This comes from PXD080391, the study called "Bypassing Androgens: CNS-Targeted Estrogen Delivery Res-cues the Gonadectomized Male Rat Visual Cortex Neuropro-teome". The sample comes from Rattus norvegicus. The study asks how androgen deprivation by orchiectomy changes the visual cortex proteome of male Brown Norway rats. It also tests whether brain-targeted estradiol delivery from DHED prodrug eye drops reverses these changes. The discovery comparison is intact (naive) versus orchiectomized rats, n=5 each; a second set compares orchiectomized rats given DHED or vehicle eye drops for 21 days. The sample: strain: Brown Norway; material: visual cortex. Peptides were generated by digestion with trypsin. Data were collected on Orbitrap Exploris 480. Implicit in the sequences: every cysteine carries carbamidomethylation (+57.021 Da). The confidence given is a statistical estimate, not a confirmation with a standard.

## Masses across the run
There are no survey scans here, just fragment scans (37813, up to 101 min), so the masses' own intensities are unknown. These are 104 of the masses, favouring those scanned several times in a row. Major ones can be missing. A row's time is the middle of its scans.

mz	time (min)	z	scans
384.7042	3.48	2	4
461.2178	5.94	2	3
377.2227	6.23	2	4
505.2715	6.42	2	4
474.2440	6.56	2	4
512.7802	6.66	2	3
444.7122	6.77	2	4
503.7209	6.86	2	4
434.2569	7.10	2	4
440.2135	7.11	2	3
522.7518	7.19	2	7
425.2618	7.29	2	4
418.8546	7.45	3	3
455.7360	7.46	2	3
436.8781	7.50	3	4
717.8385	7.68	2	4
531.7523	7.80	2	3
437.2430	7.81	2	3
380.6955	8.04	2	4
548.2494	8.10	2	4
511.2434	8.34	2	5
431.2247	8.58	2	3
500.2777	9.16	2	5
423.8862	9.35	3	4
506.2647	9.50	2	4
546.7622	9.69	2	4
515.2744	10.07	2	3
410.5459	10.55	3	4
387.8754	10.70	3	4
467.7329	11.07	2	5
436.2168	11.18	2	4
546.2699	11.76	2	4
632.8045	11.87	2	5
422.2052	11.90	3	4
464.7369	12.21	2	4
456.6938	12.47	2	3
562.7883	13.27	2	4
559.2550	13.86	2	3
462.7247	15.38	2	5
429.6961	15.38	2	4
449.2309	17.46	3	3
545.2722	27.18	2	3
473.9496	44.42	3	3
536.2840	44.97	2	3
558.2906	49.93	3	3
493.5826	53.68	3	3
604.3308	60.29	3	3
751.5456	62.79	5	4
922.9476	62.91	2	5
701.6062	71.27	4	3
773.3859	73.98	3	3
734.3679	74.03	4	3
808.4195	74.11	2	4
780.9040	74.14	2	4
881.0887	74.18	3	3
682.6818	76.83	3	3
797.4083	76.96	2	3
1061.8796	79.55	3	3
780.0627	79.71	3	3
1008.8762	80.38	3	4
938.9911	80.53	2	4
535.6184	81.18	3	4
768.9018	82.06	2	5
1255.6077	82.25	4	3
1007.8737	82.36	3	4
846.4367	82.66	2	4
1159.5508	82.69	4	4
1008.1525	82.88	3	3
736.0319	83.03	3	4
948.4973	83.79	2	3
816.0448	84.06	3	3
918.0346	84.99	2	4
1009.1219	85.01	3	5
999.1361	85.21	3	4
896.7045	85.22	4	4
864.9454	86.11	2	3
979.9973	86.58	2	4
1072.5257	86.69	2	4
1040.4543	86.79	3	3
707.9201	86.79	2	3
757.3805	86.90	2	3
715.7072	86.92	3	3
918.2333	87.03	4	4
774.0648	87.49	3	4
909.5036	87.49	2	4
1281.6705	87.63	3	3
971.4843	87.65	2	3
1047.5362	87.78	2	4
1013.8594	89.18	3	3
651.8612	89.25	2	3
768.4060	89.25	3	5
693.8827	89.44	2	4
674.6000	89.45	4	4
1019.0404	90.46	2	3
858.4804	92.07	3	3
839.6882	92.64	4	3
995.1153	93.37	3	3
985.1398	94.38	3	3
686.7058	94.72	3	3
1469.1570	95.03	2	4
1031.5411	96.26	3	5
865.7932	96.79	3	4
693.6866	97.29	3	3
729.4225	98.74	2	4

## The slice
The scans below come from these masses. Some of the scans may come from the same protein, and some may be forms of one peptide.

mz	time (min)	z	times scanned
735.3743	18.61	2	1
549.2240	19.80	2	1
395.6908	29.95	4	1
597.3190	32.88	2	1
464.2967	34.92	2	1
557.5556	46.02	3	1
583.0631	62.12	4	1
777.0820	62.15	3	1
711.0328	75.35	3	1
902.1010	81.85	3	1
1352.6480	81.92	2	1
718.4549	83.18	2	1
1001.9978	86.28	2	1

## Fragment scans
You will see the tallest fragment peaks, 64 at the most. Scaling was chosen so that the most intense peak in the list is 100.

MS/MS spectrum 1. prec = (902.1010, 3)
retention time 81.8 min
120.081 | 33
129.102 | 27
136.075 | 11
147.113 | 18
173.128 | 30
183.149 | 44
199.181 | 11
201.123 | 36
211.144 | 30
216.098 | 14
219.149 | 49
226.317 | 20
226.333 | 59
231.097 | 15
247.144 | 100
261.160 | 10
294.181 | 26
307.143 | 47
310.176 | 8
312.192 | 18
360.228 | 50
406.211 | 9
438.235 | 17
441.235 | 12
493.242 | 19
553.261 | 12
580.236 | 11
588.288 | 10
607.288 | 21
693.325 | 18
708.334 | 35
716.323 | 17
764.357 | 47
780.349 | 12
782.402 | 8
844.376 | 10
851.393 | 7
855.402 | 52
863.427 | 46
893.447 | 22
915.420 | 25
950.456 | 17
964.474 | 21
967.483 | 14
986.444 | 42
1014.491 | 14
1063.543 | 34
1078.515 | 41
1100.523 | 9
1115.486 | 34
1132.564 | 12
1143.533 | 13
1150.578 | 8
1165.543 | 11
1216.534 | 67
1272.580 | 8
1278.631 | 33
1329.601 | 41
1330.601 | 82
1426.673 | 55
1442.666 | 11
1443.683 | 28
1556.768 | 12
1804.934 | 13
Putative peptide: ISPEDTHLAVSQPLTEMFTNSVCK
How sure: 0.99
Not ruled out: nothing close
From: Small glutamine-rich tetratricopeptide repeat-containing protein beta (Sgtb, Q80W98)
Peak assignments: 147.113 = y1 +K | 307.143 = y2 +C | 406.211 = y3 +V | 493.242 = y4 +S | 607.288 = y5 +N | 708.334 = y6 +T | 855.402 = y7 +F | 986.444 = y8 +M | 1115.486 = y9 +E | 1216.534 = y10 +T | 1426.673 = y12 +PL | 201.123 = b2 +IS | 780.349 = b7 | 964.474 = b9 +LA | 1063.543 = b10 +V | 1150.578 = b11 +S | 1278.631 = b12 +Q | 129.102 = y1-H2O | 1132.564 = b11-H2O | 173.128 = a2 | 183.149 = int(PL-CO) | 211.144 = int(PL) | 216.098 = int(SQ) | 231.097 = int(TE) | 294.181 = int(PLT-H2O) | 312.192 = int(PLT) | 441.235 = int(PLTE) | 580.236 = int(PEDTH) | 693.325 = int(PEDTHL) | 120.081 = immonium F

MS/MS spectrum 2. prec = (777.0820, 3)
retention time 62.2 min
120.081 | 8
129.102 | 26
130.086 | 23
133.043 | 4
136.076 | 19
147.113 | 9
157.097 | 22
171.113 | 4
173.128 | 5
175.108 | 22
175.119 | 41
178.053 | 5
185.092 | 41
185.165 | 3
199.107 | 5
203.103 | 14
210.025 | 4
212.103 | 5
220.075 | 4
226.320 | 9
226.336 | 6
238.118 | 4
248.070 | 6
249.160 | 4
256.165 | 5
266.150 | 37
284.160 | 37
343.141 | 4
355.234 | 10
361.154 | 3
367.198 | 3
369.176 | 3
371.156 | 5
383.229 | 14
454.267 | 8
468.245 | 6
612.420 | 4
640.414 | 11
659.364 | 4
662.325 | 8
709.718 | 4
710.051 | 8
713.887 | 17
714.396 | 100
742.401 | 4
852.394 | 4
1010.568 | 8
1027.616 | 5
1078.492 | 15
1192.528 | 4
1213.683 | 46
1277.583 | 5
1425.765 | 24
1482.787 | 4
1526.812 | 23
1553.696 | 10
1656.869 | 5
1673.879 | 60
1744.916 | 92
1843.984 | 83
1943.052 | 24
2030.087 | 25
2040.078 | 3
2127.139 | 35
Putative peptide: TTPSVVAFTPDGERLVGMPAKR
How sure: 0.99
Not ruled out: nothing close
From: Stress-70 protein, mitochondrial (Hspa9, P48721)
Peak assignments: 175.119 = y1 +R | 659.364 = y6 | 1027.616 = y9 +RLV | 1213.683 = y11 +GE | 1425.765 = y13 +PD | 1526.812 = y14 +T | 1673.879 = y15 +F | 1744.916 = y16 +A | 1843.984 = y17 +V | 1943.052 = y18 +V | 2030.087 = y19 +S | 2127.139 = y20 +P | 709.718 = y20+++ | 203.103 = b2 +TT | 185.092 = b2-H2O | 369.176 = b4-H2O | 468.245 = b5-H2O | 175.108 = a2 | 129.102 = int(VG-CO) | 157.097 = int(VG) | 171.113 = int(VA) | 199.107 = int(TP) | 266.150 = int(PSV-H2O) | 284.160 = int(PSV) | 371.156 = int(TPDG) | 383.229 = int(PSVV) | 454.267 = int(PSVVA) | 120.081 = immonium F | 710.051 = y20+++ 13C

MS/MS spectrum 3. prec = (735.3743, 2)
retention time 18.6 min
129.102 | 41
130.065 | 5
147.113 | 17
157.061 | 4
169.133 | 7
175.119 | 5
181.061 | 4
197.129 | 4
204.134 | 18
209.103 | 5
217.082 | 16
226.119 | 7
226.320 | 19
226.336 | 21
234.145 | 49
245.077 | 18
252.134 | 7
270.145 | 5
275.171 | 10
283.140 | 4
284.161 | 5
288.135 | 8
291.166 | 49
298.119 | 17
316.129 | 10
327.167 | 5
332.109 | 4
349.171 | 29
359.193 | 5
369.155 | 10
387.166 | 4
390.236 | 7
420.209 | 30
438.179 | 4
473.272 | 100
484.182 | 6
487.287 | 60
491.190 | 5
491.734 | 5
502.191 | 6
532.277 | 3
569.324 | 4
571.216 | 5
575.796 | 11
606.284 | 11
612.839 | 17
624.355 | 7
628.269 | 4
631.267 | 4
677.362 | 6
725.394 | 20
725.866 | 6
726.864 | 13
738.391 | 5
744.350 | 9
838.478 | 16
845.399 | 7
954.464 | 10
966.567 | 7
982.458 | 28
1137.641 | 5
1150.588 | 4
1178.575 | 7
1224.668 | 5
Putative peptide: DESGNKITHPVSGK selected as M+1
How sure: 0.99
Not ruled out: nothing close
From: ADP-ribose pyrophosphatase, mitochondrial (Nudt9, Q5XIG0)
Peak assignments: 147.113 = y1 +K | 204.134 = y2 +G | 291.166 = y3 +S | 390.236 = y4 +V | 487.287 = y5 +P | 725.394 = y7 +TH | 838.478 = y8 +I | 966.567 = y9 +K | 1137.641 = y11 +GN | 569.324 = y11++ | 1224.668 = y12 +S | 612.839 = y12++ | 677.362 = y13++ +E | 245.077 = b2 +DE | 332.109 = b3 +S | 631.267 = b6 +GNK | 744.350 = b7 +I | 845.399 = b8 +T | 982.458 = b9 +H | 491.734 = b9++ | 1178.575 = b11 +PV | 129.102 = y1-H2O | 217.082 = a2 | 954.464 = a9 | 1150.588 = a11 | 725.866 = p-H2O++ | 169.133 = int(PV-CO) | 197.129 = int(PV) | 284.161 = int(PVS)

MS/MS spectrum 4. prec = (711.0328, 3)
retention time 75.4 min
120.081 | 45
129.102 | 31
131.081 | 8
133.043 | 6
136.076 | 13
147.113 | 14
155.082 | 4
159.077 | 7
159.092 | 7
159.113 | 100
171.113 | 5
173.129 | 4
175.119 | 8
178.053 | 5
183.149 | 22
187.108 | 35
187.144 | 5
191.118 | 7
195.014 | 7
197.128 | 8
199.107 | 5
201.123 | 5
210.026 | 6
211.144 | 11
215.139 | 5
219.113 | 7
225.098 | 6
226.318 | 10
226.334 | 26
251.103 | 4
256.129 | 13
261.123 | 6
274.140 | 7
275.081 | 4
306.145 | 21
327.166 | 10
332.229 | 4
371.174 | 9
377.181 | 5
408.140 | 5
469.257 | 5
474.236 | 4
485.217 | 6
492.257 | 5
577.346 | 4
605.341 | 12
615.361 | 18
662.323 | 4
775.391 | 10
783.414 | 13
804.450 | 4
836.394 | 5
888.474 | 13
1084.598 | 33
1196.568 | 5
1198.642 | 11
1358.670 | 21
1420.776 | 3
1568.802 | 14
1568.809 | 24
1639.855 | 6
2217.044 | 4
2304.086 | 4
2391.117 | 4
Putative peptide: SVSAFAPICNPVLCPWGKK
How sure: 0.99
Not ruled out: nothing close
From: S-formylglutathione hydrolase (Esd, B0BNE5)
Peak assignments: 147.113 = y1 +K | 332.229 = y3 +GK | 615.361 = y5 +PW | 775.391 = y6 +C | 888.474 = y7 +L | 1084.598 = y9 +PV | 1198.642 = y10 +N | 1358.670 = y11 +C | 1568.809 = y13 +PI | 1639.855 = y14 +A | 187.108 = b2 +SV | 274.140 = b3 +S | 129.102 = y1-H2O | 256.129 = b3-H2O | 327.166 = b4-H2O | 474.236 = b5-H2O | 159.113 = a2 | 131.081 = int(SA-CO) | 159.077 = int(SA) | 183.149 = int(PI-CO) | 191.118 = int(AF-CO) | 197.128 = int(PV) | 211.144 = int(PI) | 219.113 = int(AF) | 275.081 = int(CN) | 306.145 = int(SAF) | 371.174 = int(PIC) | 377.181 = int(SAFA) | 469.257 = int(PWGK) | 485.217 = int(PICN) | 120.081 = immonium F | 133.043 = immonium C(cam) | 159.092 = immonium W

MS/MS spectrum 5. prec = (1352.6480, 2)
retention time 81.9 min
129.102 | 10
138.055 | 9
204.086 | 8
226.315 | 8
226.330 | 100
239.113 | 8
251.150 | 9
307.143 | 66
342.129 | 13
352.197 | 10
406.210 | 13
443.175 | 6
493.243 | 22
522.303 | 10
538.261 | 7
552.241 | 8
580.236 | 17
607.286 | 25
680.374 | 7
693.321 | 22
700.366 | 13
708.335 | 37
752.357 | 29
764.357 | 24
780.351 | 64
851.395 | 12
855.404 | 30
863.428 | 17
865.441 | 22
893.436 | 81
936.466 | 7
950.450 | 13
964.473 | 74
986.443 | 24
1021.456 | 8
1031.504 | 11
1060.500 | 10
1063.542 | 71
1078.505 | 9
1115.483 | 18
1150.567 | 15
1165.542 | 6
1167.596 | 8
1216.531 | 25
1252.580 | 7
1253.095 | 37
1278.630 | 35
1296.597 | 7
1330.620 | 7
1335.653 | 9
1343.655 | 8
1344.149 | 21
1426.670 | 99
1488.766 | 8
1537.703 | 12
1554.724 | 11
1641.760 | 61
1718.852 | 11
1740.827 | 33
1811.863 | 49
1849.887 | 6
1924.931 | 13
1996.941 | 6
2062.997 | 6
The same neutral mass as scan 1, at another charge and at about the same time. The peaks in common include scan 1's y4, y5, y6, y7, y8, y9, y10 and y12.
Putative peptide: ISPEDTHLAVSQPLTEMFTNSVCK
How sure: 0.99
Not ruled out: nothing close
From: Small glutamine-rich tetratricopeptide repeat-containing protein beta (Sgtb, Q80W98)
Peak assignments: 307.143 = y2 +CK | 406.210 = y3 +V | 493.243 = y4 +S | 607.286 = y5 +N | 708.335 = y6 +T | 855.404 = y7 +F | 986.443 = y8 +M | 1115.483 = y9 +E | 1216.531 = y10 +T | 1426.670 = y12 +PL | 1554.724 = y13 +Q | 1641.760 = y14 +S | 1740.827 = y15 +V | 1811.863 = y16 +A | 1924.931 = y17 +L | 1031.504 = y18++ +H | 1252.580 = y22++ | 780.351 = b7 | 893.436 = b8 +L | 964.473 = b9 +A | 1063.542 = b10 +V | 1150.567 = b11 +S | 1278.630 = b12 +Q | 1488.766 = b14 +PL | 1718.852 = b16 +TE | 1849.887 = b17 +M | 129.102 = y1-H2O | 1537.703 = y13-NH3 | 752.357 = a7 | 865.441 = a8 | 1343.655 = p-H2O++ | 1344.149 = p-NH3++ | 239.113 = int(TH) | 251.150 = int(HL) | 342.129 = int(PED) | 352.197 = int(THL) | 443.175 = int(PEDT) | 580.236 = int(PEDTH) | 693.321 = int(PEDTHL)

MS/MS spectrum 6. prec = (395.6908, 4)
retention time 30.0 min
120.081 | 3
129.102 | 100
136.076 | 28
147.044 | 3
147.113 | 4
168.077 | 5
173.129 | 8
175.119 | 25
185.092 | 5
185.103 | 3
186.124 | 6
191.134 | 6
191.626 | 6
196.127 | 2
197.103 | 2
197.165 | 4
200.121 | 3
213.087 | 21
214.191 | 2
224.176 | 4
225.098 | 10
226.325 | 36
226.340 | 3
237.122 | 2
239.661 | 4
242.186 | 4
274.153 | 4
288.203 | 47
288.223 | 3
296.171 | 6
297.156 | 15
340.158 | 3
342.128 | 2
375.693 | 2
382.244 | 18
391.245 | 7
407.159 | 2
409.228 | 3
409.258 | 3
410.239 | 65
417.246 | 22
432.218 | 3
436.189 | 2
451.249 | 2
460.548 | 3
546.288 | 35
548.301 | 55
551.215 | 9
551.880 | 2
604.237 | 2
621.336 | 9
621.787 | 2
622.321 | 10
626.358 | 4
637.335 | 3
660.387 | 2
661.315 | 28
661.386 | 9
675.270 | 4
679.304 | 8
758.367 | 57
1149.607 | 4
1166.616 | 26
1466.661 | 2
Putative peptide: LSHYTDAIKDCEK
How sure: 0.90
Not ruled out: nothing close
From: Small glutamine-rich tetratricopeptide repeat-containing protein beta (Sgtb, Q80W98)
Peak assignments: 147.113 = y1 +K | 436.189 = y3 +CE | 551.215 = y4 +D | 679.304 = y5 +K | 340.158 = y5++ | 432.218 = y7++ +AI | 621.787 = y10++ +YTD | 460.548 = y11+++ +H | 1466.661 = y12 +S | 129.102 = y1-H2O | 173.129 = a2 | 136.076 = immonium Y

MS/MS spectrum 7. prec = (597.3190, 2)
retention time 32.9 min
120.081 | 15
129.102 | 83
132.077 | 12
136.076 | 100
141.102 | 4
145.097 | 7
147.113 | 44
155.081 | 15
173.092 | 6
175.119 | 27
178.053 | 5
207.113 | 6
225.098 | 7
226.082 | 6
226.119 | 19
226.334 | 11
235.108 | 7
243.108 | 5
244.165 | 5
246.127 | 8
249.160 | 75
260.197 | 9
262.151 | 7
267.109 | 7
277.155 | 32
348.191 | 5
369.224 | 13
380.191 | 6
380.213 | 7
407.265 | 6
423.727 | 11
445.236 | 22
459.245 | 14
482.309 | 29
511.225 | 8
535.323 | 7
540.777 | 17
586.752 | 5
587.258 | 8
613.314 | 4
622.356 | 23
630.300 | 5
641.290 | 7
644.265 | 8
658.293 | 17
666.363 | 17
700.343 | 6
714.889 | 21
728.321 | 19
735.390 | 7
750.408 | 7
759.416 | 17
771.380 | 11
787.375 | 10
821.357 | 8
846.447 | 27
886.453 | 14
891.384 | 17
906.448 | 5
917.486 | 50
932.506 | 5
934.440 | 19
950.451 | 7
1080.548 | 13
Putative peptide: LYASHSQFIK
How sure: 0.99
Not ruled out: nothing close
From: ADP-ribose pyrophosphatase, mitochondrial (Nudt9, Q5XIG0)
Peak assignments: 147.113 = y1 +K | 260.197 = y2 +I | 407.265 = y3 +F | 535.323 = y4 +Q | 622.356 = y5 +S | 759.416 = y6 +H | 380.213 = y6++ | 846.447 = y7 +S | 423.727 = y7++ | 917.486 = y8 +A | 459.245 = y8++ | 1080.548 = y9 +Y | 540.777 = y9++ | 277.155 = b2 +LY | 348.191 = b3 +A | 787.375 = b7 | 934.440 = b8 +F | 129.102 = y1-H2O | 249.160 = a2 | 906.448 = a8 | 207.113 = int(YA-CO) | 225.098 = int(SH) | 235.108 = int(YA) | 120.081 = immonium F | 136.076 = immonium Y

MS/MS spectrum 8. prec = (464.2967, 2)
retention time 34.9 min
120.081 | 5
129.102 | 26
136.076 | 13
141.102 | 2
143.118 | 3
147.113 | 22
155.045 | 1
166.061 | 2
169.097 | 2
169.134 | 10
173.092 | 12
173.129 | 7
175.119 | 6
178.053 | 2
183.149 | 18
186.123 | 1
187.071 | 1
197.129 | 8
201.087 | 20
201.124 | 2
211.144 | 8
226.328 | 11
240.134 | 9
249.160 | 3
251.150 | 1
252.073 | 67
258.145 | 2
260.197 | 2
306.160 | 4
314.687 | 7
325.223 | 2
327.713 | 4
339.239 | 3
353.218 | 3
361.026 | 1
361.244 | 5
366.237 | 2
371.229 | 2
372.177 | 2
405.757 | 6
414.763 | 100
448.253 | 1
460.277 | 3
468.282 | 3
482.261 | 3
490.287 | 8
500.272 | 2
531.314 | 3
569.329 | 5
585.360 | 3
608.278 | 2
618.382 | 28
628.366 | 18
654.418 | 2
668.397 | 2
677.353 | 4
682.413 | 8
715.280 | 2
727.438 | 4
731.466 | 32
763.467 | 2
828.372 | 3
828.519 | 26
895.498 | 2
Putative peptide: VKELPTLK
How sure: 0.60
Not ruled out: nothing close
Peak assignments: 147.113 = y1 +K | 260.197 = y2 +L | 361.244 = y3 +T | 828.519 = y7 | 414.763 = y7++ | 668.397 = b6 | 129.102 = y1-H2O | 682.413 = y6-H2O | 405.757 = y7-H2O++ | 211.144 = b2-NH3 | 763.467 = b7-H2O | 353.218 = int(KEL-H2O) | 371.229 = int(KEL) | 468.282 = int(KELP)

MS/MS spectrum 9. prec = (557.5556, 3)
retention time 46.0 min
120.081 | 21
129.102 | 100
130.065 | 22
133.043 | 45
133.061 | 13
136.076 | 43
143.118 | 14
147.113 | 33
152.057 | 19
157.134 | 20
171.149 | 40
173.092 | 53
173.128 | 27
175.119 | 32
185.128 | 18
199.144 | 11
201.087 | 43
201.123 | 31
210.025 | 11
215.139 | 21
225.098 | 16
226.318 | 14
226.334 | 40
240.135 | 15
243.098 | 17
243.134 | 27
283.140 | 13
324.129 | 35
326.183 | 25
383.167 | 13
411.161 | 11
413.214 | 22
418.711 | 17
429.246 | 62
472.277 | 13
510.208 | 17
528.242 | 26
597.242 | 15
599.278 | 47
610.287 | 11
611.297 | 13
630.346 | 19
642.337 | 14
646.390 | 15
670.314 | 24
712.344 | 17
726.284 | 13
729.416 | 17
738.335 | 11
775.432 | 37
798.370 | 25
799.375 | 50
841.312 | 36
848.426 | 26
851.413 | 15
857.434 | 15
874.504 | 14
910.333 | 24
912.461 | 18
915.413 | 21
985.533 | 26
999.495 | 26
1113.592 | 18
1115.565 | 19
Putative peptide: DAHWSEDCAADSHGL
How sure: 0.99
Not ruled out: nothing close
From: ADP-ribose pyrophosphatase, mitochondrial (Nudt9, Q5XIG0)
Peak assignments: 326.183 = y3 +HGL | 413.214 = y4 +S | 528.242 = y5 +D | 599.278 = y6 +A | 670.314 = y7 +A | 324.129 = b3 +DAH | 510.208 = b4 +W | 597.242 = b5 +S | 726.284 = b6 +E | 841.312 = b7 +D | 133.043 = immonium C(cam)

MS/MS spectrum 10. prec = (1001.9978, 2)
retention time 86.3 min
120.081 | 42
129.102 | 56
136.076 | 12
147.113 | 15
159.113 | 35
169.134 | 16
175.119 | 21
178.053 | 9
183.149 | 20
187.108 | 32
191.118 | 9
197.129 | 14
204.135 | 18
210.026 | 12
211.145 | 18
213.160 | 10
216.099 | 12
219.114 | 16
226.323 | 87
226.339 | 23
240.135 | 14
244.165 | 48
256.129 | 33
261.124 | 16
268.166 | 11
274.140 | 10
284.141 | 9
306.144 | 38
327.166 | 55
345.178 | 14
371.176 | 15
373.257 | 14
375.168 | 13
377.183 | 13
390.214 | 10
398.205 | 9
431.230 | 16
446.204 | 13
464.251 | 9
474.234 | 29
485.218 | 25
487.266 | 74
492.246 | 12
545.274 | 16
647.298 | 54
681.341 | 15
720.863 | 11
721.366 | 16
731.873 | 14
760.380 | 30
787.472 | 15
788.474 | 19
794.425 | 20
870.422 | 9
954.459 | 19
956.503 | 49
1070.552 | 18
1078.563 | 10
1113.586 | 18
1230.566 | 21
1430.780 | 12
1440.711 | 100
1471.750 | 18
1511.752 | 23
Against scan 4, the neutral mass is about 128.10 Da lighter. Recurring here: scan 4's b2, b3 and y1. Shifted by that mass: scan 4's y3 to 204.135 (y2 here), y5 to 487.266 (y4 here), y6 to 647.298 (y5 here), y7 to 760.380 (y6 here), y9 to 956.503 (y8 here).
Putative peptide: SVSAFAPICNPVLCPWGK
How sure: 0.99
Not ruled out: nothing close
From: S-formylglutathione hydrolase (Esd, B0BNE5)
Peak assignments: 147.113 = y1 +K | 204.135 = y2 +G | 390.214 = y3 +W | 487.266 = y4 +P | 647.298 = y5 +C | 760.380 = y6 +L | 956.503 = y8 +PV | 1070.552 = y9 +N | 1230.566 = y10 +C | 1440.711 = y12 +PI | 720.863 = y12++ | 1511.752 = y13 +A | 187.108 = b2 +SV | 274.140 = b3 +S | 345.178 = b4 +A | 492.246 = b5 +F | 129.102 = y1-H2O | 256.129 = b3-H2O | 327.166 = b4-H2O | 474.234 = b5-H2O | 545.274 = b6-H2O | 159.113 = a2 | 464.251 = a5 | 169.134 = int(PV-CO) | 183.149 = int(PI-CO) | 191.118 = int(AF-CO) | 197.129 = int(PV) | 211.145 = int(PI) | 213.160 = int(VL) | 219.114 = int(AF) | 284.141 = int(PW) | 306.144 = int(SAF) | 371.176 = int(PIC) | 377.183 = int(SAFA) | 485.218 = int(PICN) | 681.341 = int(PICNPV) | 120.081 = immonium F | 721.366 = y12++ 13C

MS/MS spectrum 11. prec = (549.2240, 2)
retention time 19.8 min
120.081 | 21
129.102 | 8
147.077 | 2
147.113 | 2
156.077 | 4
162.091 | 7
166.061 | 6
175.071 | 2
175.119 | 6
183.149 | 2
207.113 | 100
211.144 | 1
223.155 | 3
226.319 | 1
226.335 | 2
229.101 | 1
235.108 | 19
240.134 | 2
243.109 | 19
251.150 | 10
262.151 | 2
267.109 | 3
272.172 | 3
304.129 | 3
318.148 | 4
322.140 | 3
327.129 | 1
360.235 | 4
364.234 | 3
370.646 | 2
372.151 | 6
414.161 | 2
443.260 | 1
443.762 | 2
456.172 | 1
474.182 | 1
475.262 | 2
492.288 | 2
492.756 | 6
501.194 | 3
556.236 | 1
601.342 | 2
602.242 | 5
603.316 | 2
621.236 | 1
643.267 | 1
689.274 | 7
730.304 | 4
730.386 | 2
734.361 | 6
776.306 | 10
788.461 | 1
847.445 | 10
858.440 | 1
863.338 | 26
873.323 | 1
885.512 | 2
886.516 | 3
Putative peptide: SFSSSTEEHS
How sure: 0.99
Not ruled out: nothing close
From: Small glutamine-rich tetratricopeptide repeat-containing protein beta (Sgtb, Q80W98)
Peak assignments: 243.109 = y2 +HS | 372.151 = y3 +E | 501.194 = y4 +E | 602.242 = y5 +T | 689.274 = y6 +S | 776.306 = y7 +S | 863.338 = y8 +S | 235.108 = b2 +SF | 322.140 = b3 +S | 304.129 = b3-H2O | 207.113 = a2 | 147.077 = int(SS-CO) | 175.071 = int(SS) | 267.109 = int(EH) | 120.081 = immonium F

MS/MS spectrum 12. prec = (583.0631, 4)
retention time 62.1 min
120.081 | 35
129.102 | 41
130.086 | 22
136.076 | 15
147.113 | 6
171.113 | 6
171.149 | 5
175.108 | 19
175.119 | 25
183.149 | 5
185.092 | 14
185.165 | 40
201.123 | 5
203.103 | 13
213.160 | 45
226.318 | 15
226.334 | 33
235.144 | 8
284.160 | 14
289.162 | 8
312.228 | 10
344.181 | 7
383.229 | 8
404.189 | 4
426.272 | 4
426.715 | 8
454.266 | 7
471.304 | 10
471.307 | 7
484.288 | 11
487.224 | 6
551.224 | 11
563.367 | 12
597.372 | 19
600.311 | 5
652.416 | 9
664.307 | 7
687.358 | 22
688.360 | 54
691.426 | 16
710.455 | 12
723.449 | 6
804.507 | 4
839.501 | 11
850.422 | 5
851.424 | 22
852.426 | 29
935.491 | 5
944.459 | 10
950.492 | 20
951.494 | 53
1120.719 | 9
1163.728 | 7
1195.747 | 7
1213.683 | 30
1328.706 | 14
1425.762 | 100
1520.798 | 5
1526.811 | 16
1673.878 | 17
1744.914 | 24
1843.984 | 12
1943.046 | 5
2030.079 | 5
The same neutral mass as scan 2, at another charge and at about the same time. Shared peaks include that scan's y11, y13, y14, y15, y16, y17, y18 and y19.
Putative peptide: TTPSVVAFTPDGERLVGMPAKR
How sure: 0.99
Not ruled out: nothing close
From: Stress-70 protein, mitochondrial (Hspa9, P48721)
Peak assignments: 175.119 = y1 +R | 471.304 = y4 +PAK | 1213.683 = y11 | 1328.706 = y12 +D | 1425.762 = y13 +P | 1526.811 = y14 +T | 1673.878 = y15 +F | 1744.914 = y16 +A | 1843.984 = y17 +V | 1943.046 = y18 +V | 2030.079 = y19 +S | 203.103 = b2 +TT | 185.092 = b2-H2O | 175.108 = a2 | 284.160 = int(PSV) | 383.229 = int(PSVV) | 454.266 = int(PSVVA) | 120.081 = immonium F
Likely interfering peptide: KVESLEEEIQFLRK [z=3] - 147.113 = y1 | 563.367 = y4 | 691.426 = y5 | 804.507 = y6 | 944.459 = b8 | 1520.798 = y12

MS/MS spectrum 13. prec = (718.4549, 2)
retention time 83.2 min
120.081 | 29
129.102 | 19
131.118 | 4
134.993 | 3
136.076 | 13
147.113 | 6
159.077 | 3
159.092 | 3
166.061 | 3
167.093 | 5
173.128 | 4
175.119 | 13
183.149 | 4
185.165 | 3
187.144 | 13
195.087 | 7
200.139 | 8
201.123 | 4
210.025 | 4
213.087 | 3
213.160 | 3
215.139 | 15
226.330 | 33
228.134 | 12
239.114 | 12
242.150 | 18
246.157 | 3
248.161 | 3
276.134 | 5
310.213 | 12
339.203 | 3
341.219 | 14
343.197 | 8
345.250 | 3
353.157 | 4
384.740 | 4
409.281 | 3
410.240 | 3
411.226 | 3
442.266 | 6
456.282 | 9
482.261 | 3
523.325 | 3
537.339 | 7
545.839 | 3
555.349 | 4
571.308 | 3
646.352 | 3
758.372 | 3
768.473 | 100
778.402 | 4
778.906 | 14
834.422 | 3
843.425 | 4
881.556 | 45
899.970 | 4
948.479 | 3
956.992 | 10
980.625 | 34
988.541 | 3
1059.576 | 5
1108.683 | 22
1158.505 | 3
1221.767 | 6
Putative peptide: LTIQVIPIQALAR
How sure: 0.99
Not ruled out: nothing close
From: Isoform 2 of Glial fibrillary acidic protein (Gfap, P47819-2)
Peak assignments: 175.119 = y1 +R | 246.157 = y2 +A | 768.473 = y7 | 384.740 = y7++ | 881.556 = y8 +I | 980.625 = y9 +V | 1108.683 = y10 +Q | 1221.767 = y11 +I | 215.139 = b2 +LT | 456.282 = b4 +IQ | 555.349 = b5 +V | 310.213 = b3-H2O | 537.339 = b5-H2O | 187.144 = a2 | 185.165 = int(VI-CO) | 200.139 = int(QV-CO) | 213.160 = int(VI) | 228.134 = int(QV) | 242.150 = int(IQ) | 339.203 = int(PIQ) | 341.219 = int(IQV) | 343.197 = int(TIQ) | 410.240 = int(PIQA) | 442.266 = int(TIQV) | 523.325 = int(PIQAL)
Likely interfering peptide: VTEQLIEAINNGDFEAYTK [z=3] - 147.113 = y1 | 201.123 = b2 | 248.161 = y2 | 411.226 = y3 | 482.261 = y4 | 571.308 = b5 | 758.372 = y6 | 1158.505 = y10

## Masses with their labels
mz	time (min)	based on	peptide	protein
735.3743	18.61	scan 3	DESGNKITHPVSGK selected as M+1	Nudt9
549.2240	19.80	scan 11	SFSSSTEEHS	Sgtb
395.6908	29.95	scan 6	LSHYTDAIKDCEK	Sgtb
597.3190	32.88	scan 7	LYASHSQFIK	Nudt9
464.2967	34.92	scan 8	VKELPTLK (uncertain)	-
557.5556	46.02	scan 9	DAHWSEDCAADSHGL	Nudt9
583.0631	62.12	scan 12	TTPSVVAFTPDGERLVGMPAKR	Hspa9
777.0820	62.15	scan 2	TTPSVVAFTPDGERLVGMPAKR	Hspa9
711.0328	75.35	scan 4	SVSAFAPICNPVLCPWGKK	Esd
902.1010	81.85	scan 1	ISPEDTHLAVSQPLTEMFTNSVCK	Sgtb
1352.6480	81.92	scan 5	ISPEDTHLAVSQPLTEMFTNSVCK	Sgtb
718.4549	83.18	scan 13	LTIQVIPIQALAR	Gfap
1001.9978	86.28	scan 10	SVSAFAPICNPVLCPWGK	Esd

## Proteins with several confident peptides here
- Scans 1, 5, 6 and 11: 3 peptides of Small glutamine-rich tetratricopeptide repeat-containing protein beta (Sgtb, Q80W98). These scans cover residues 45-68, 132-144 and 295-304 of its 304 residues.
- Scans 3, 7 and 9: 3 peptides of ADP-ribose pyrophosphatase, mitochondrial (Nudt9, Q5XIG0). These scans cover residues 181-194, 320-329 and 336-350 of its 350 residues.
- Scans 4 and 10: 2 peptides of S-formylglutathione hydrolase (Esd, B0BNE5). These scans cover residues 168-186 of its 282 residues.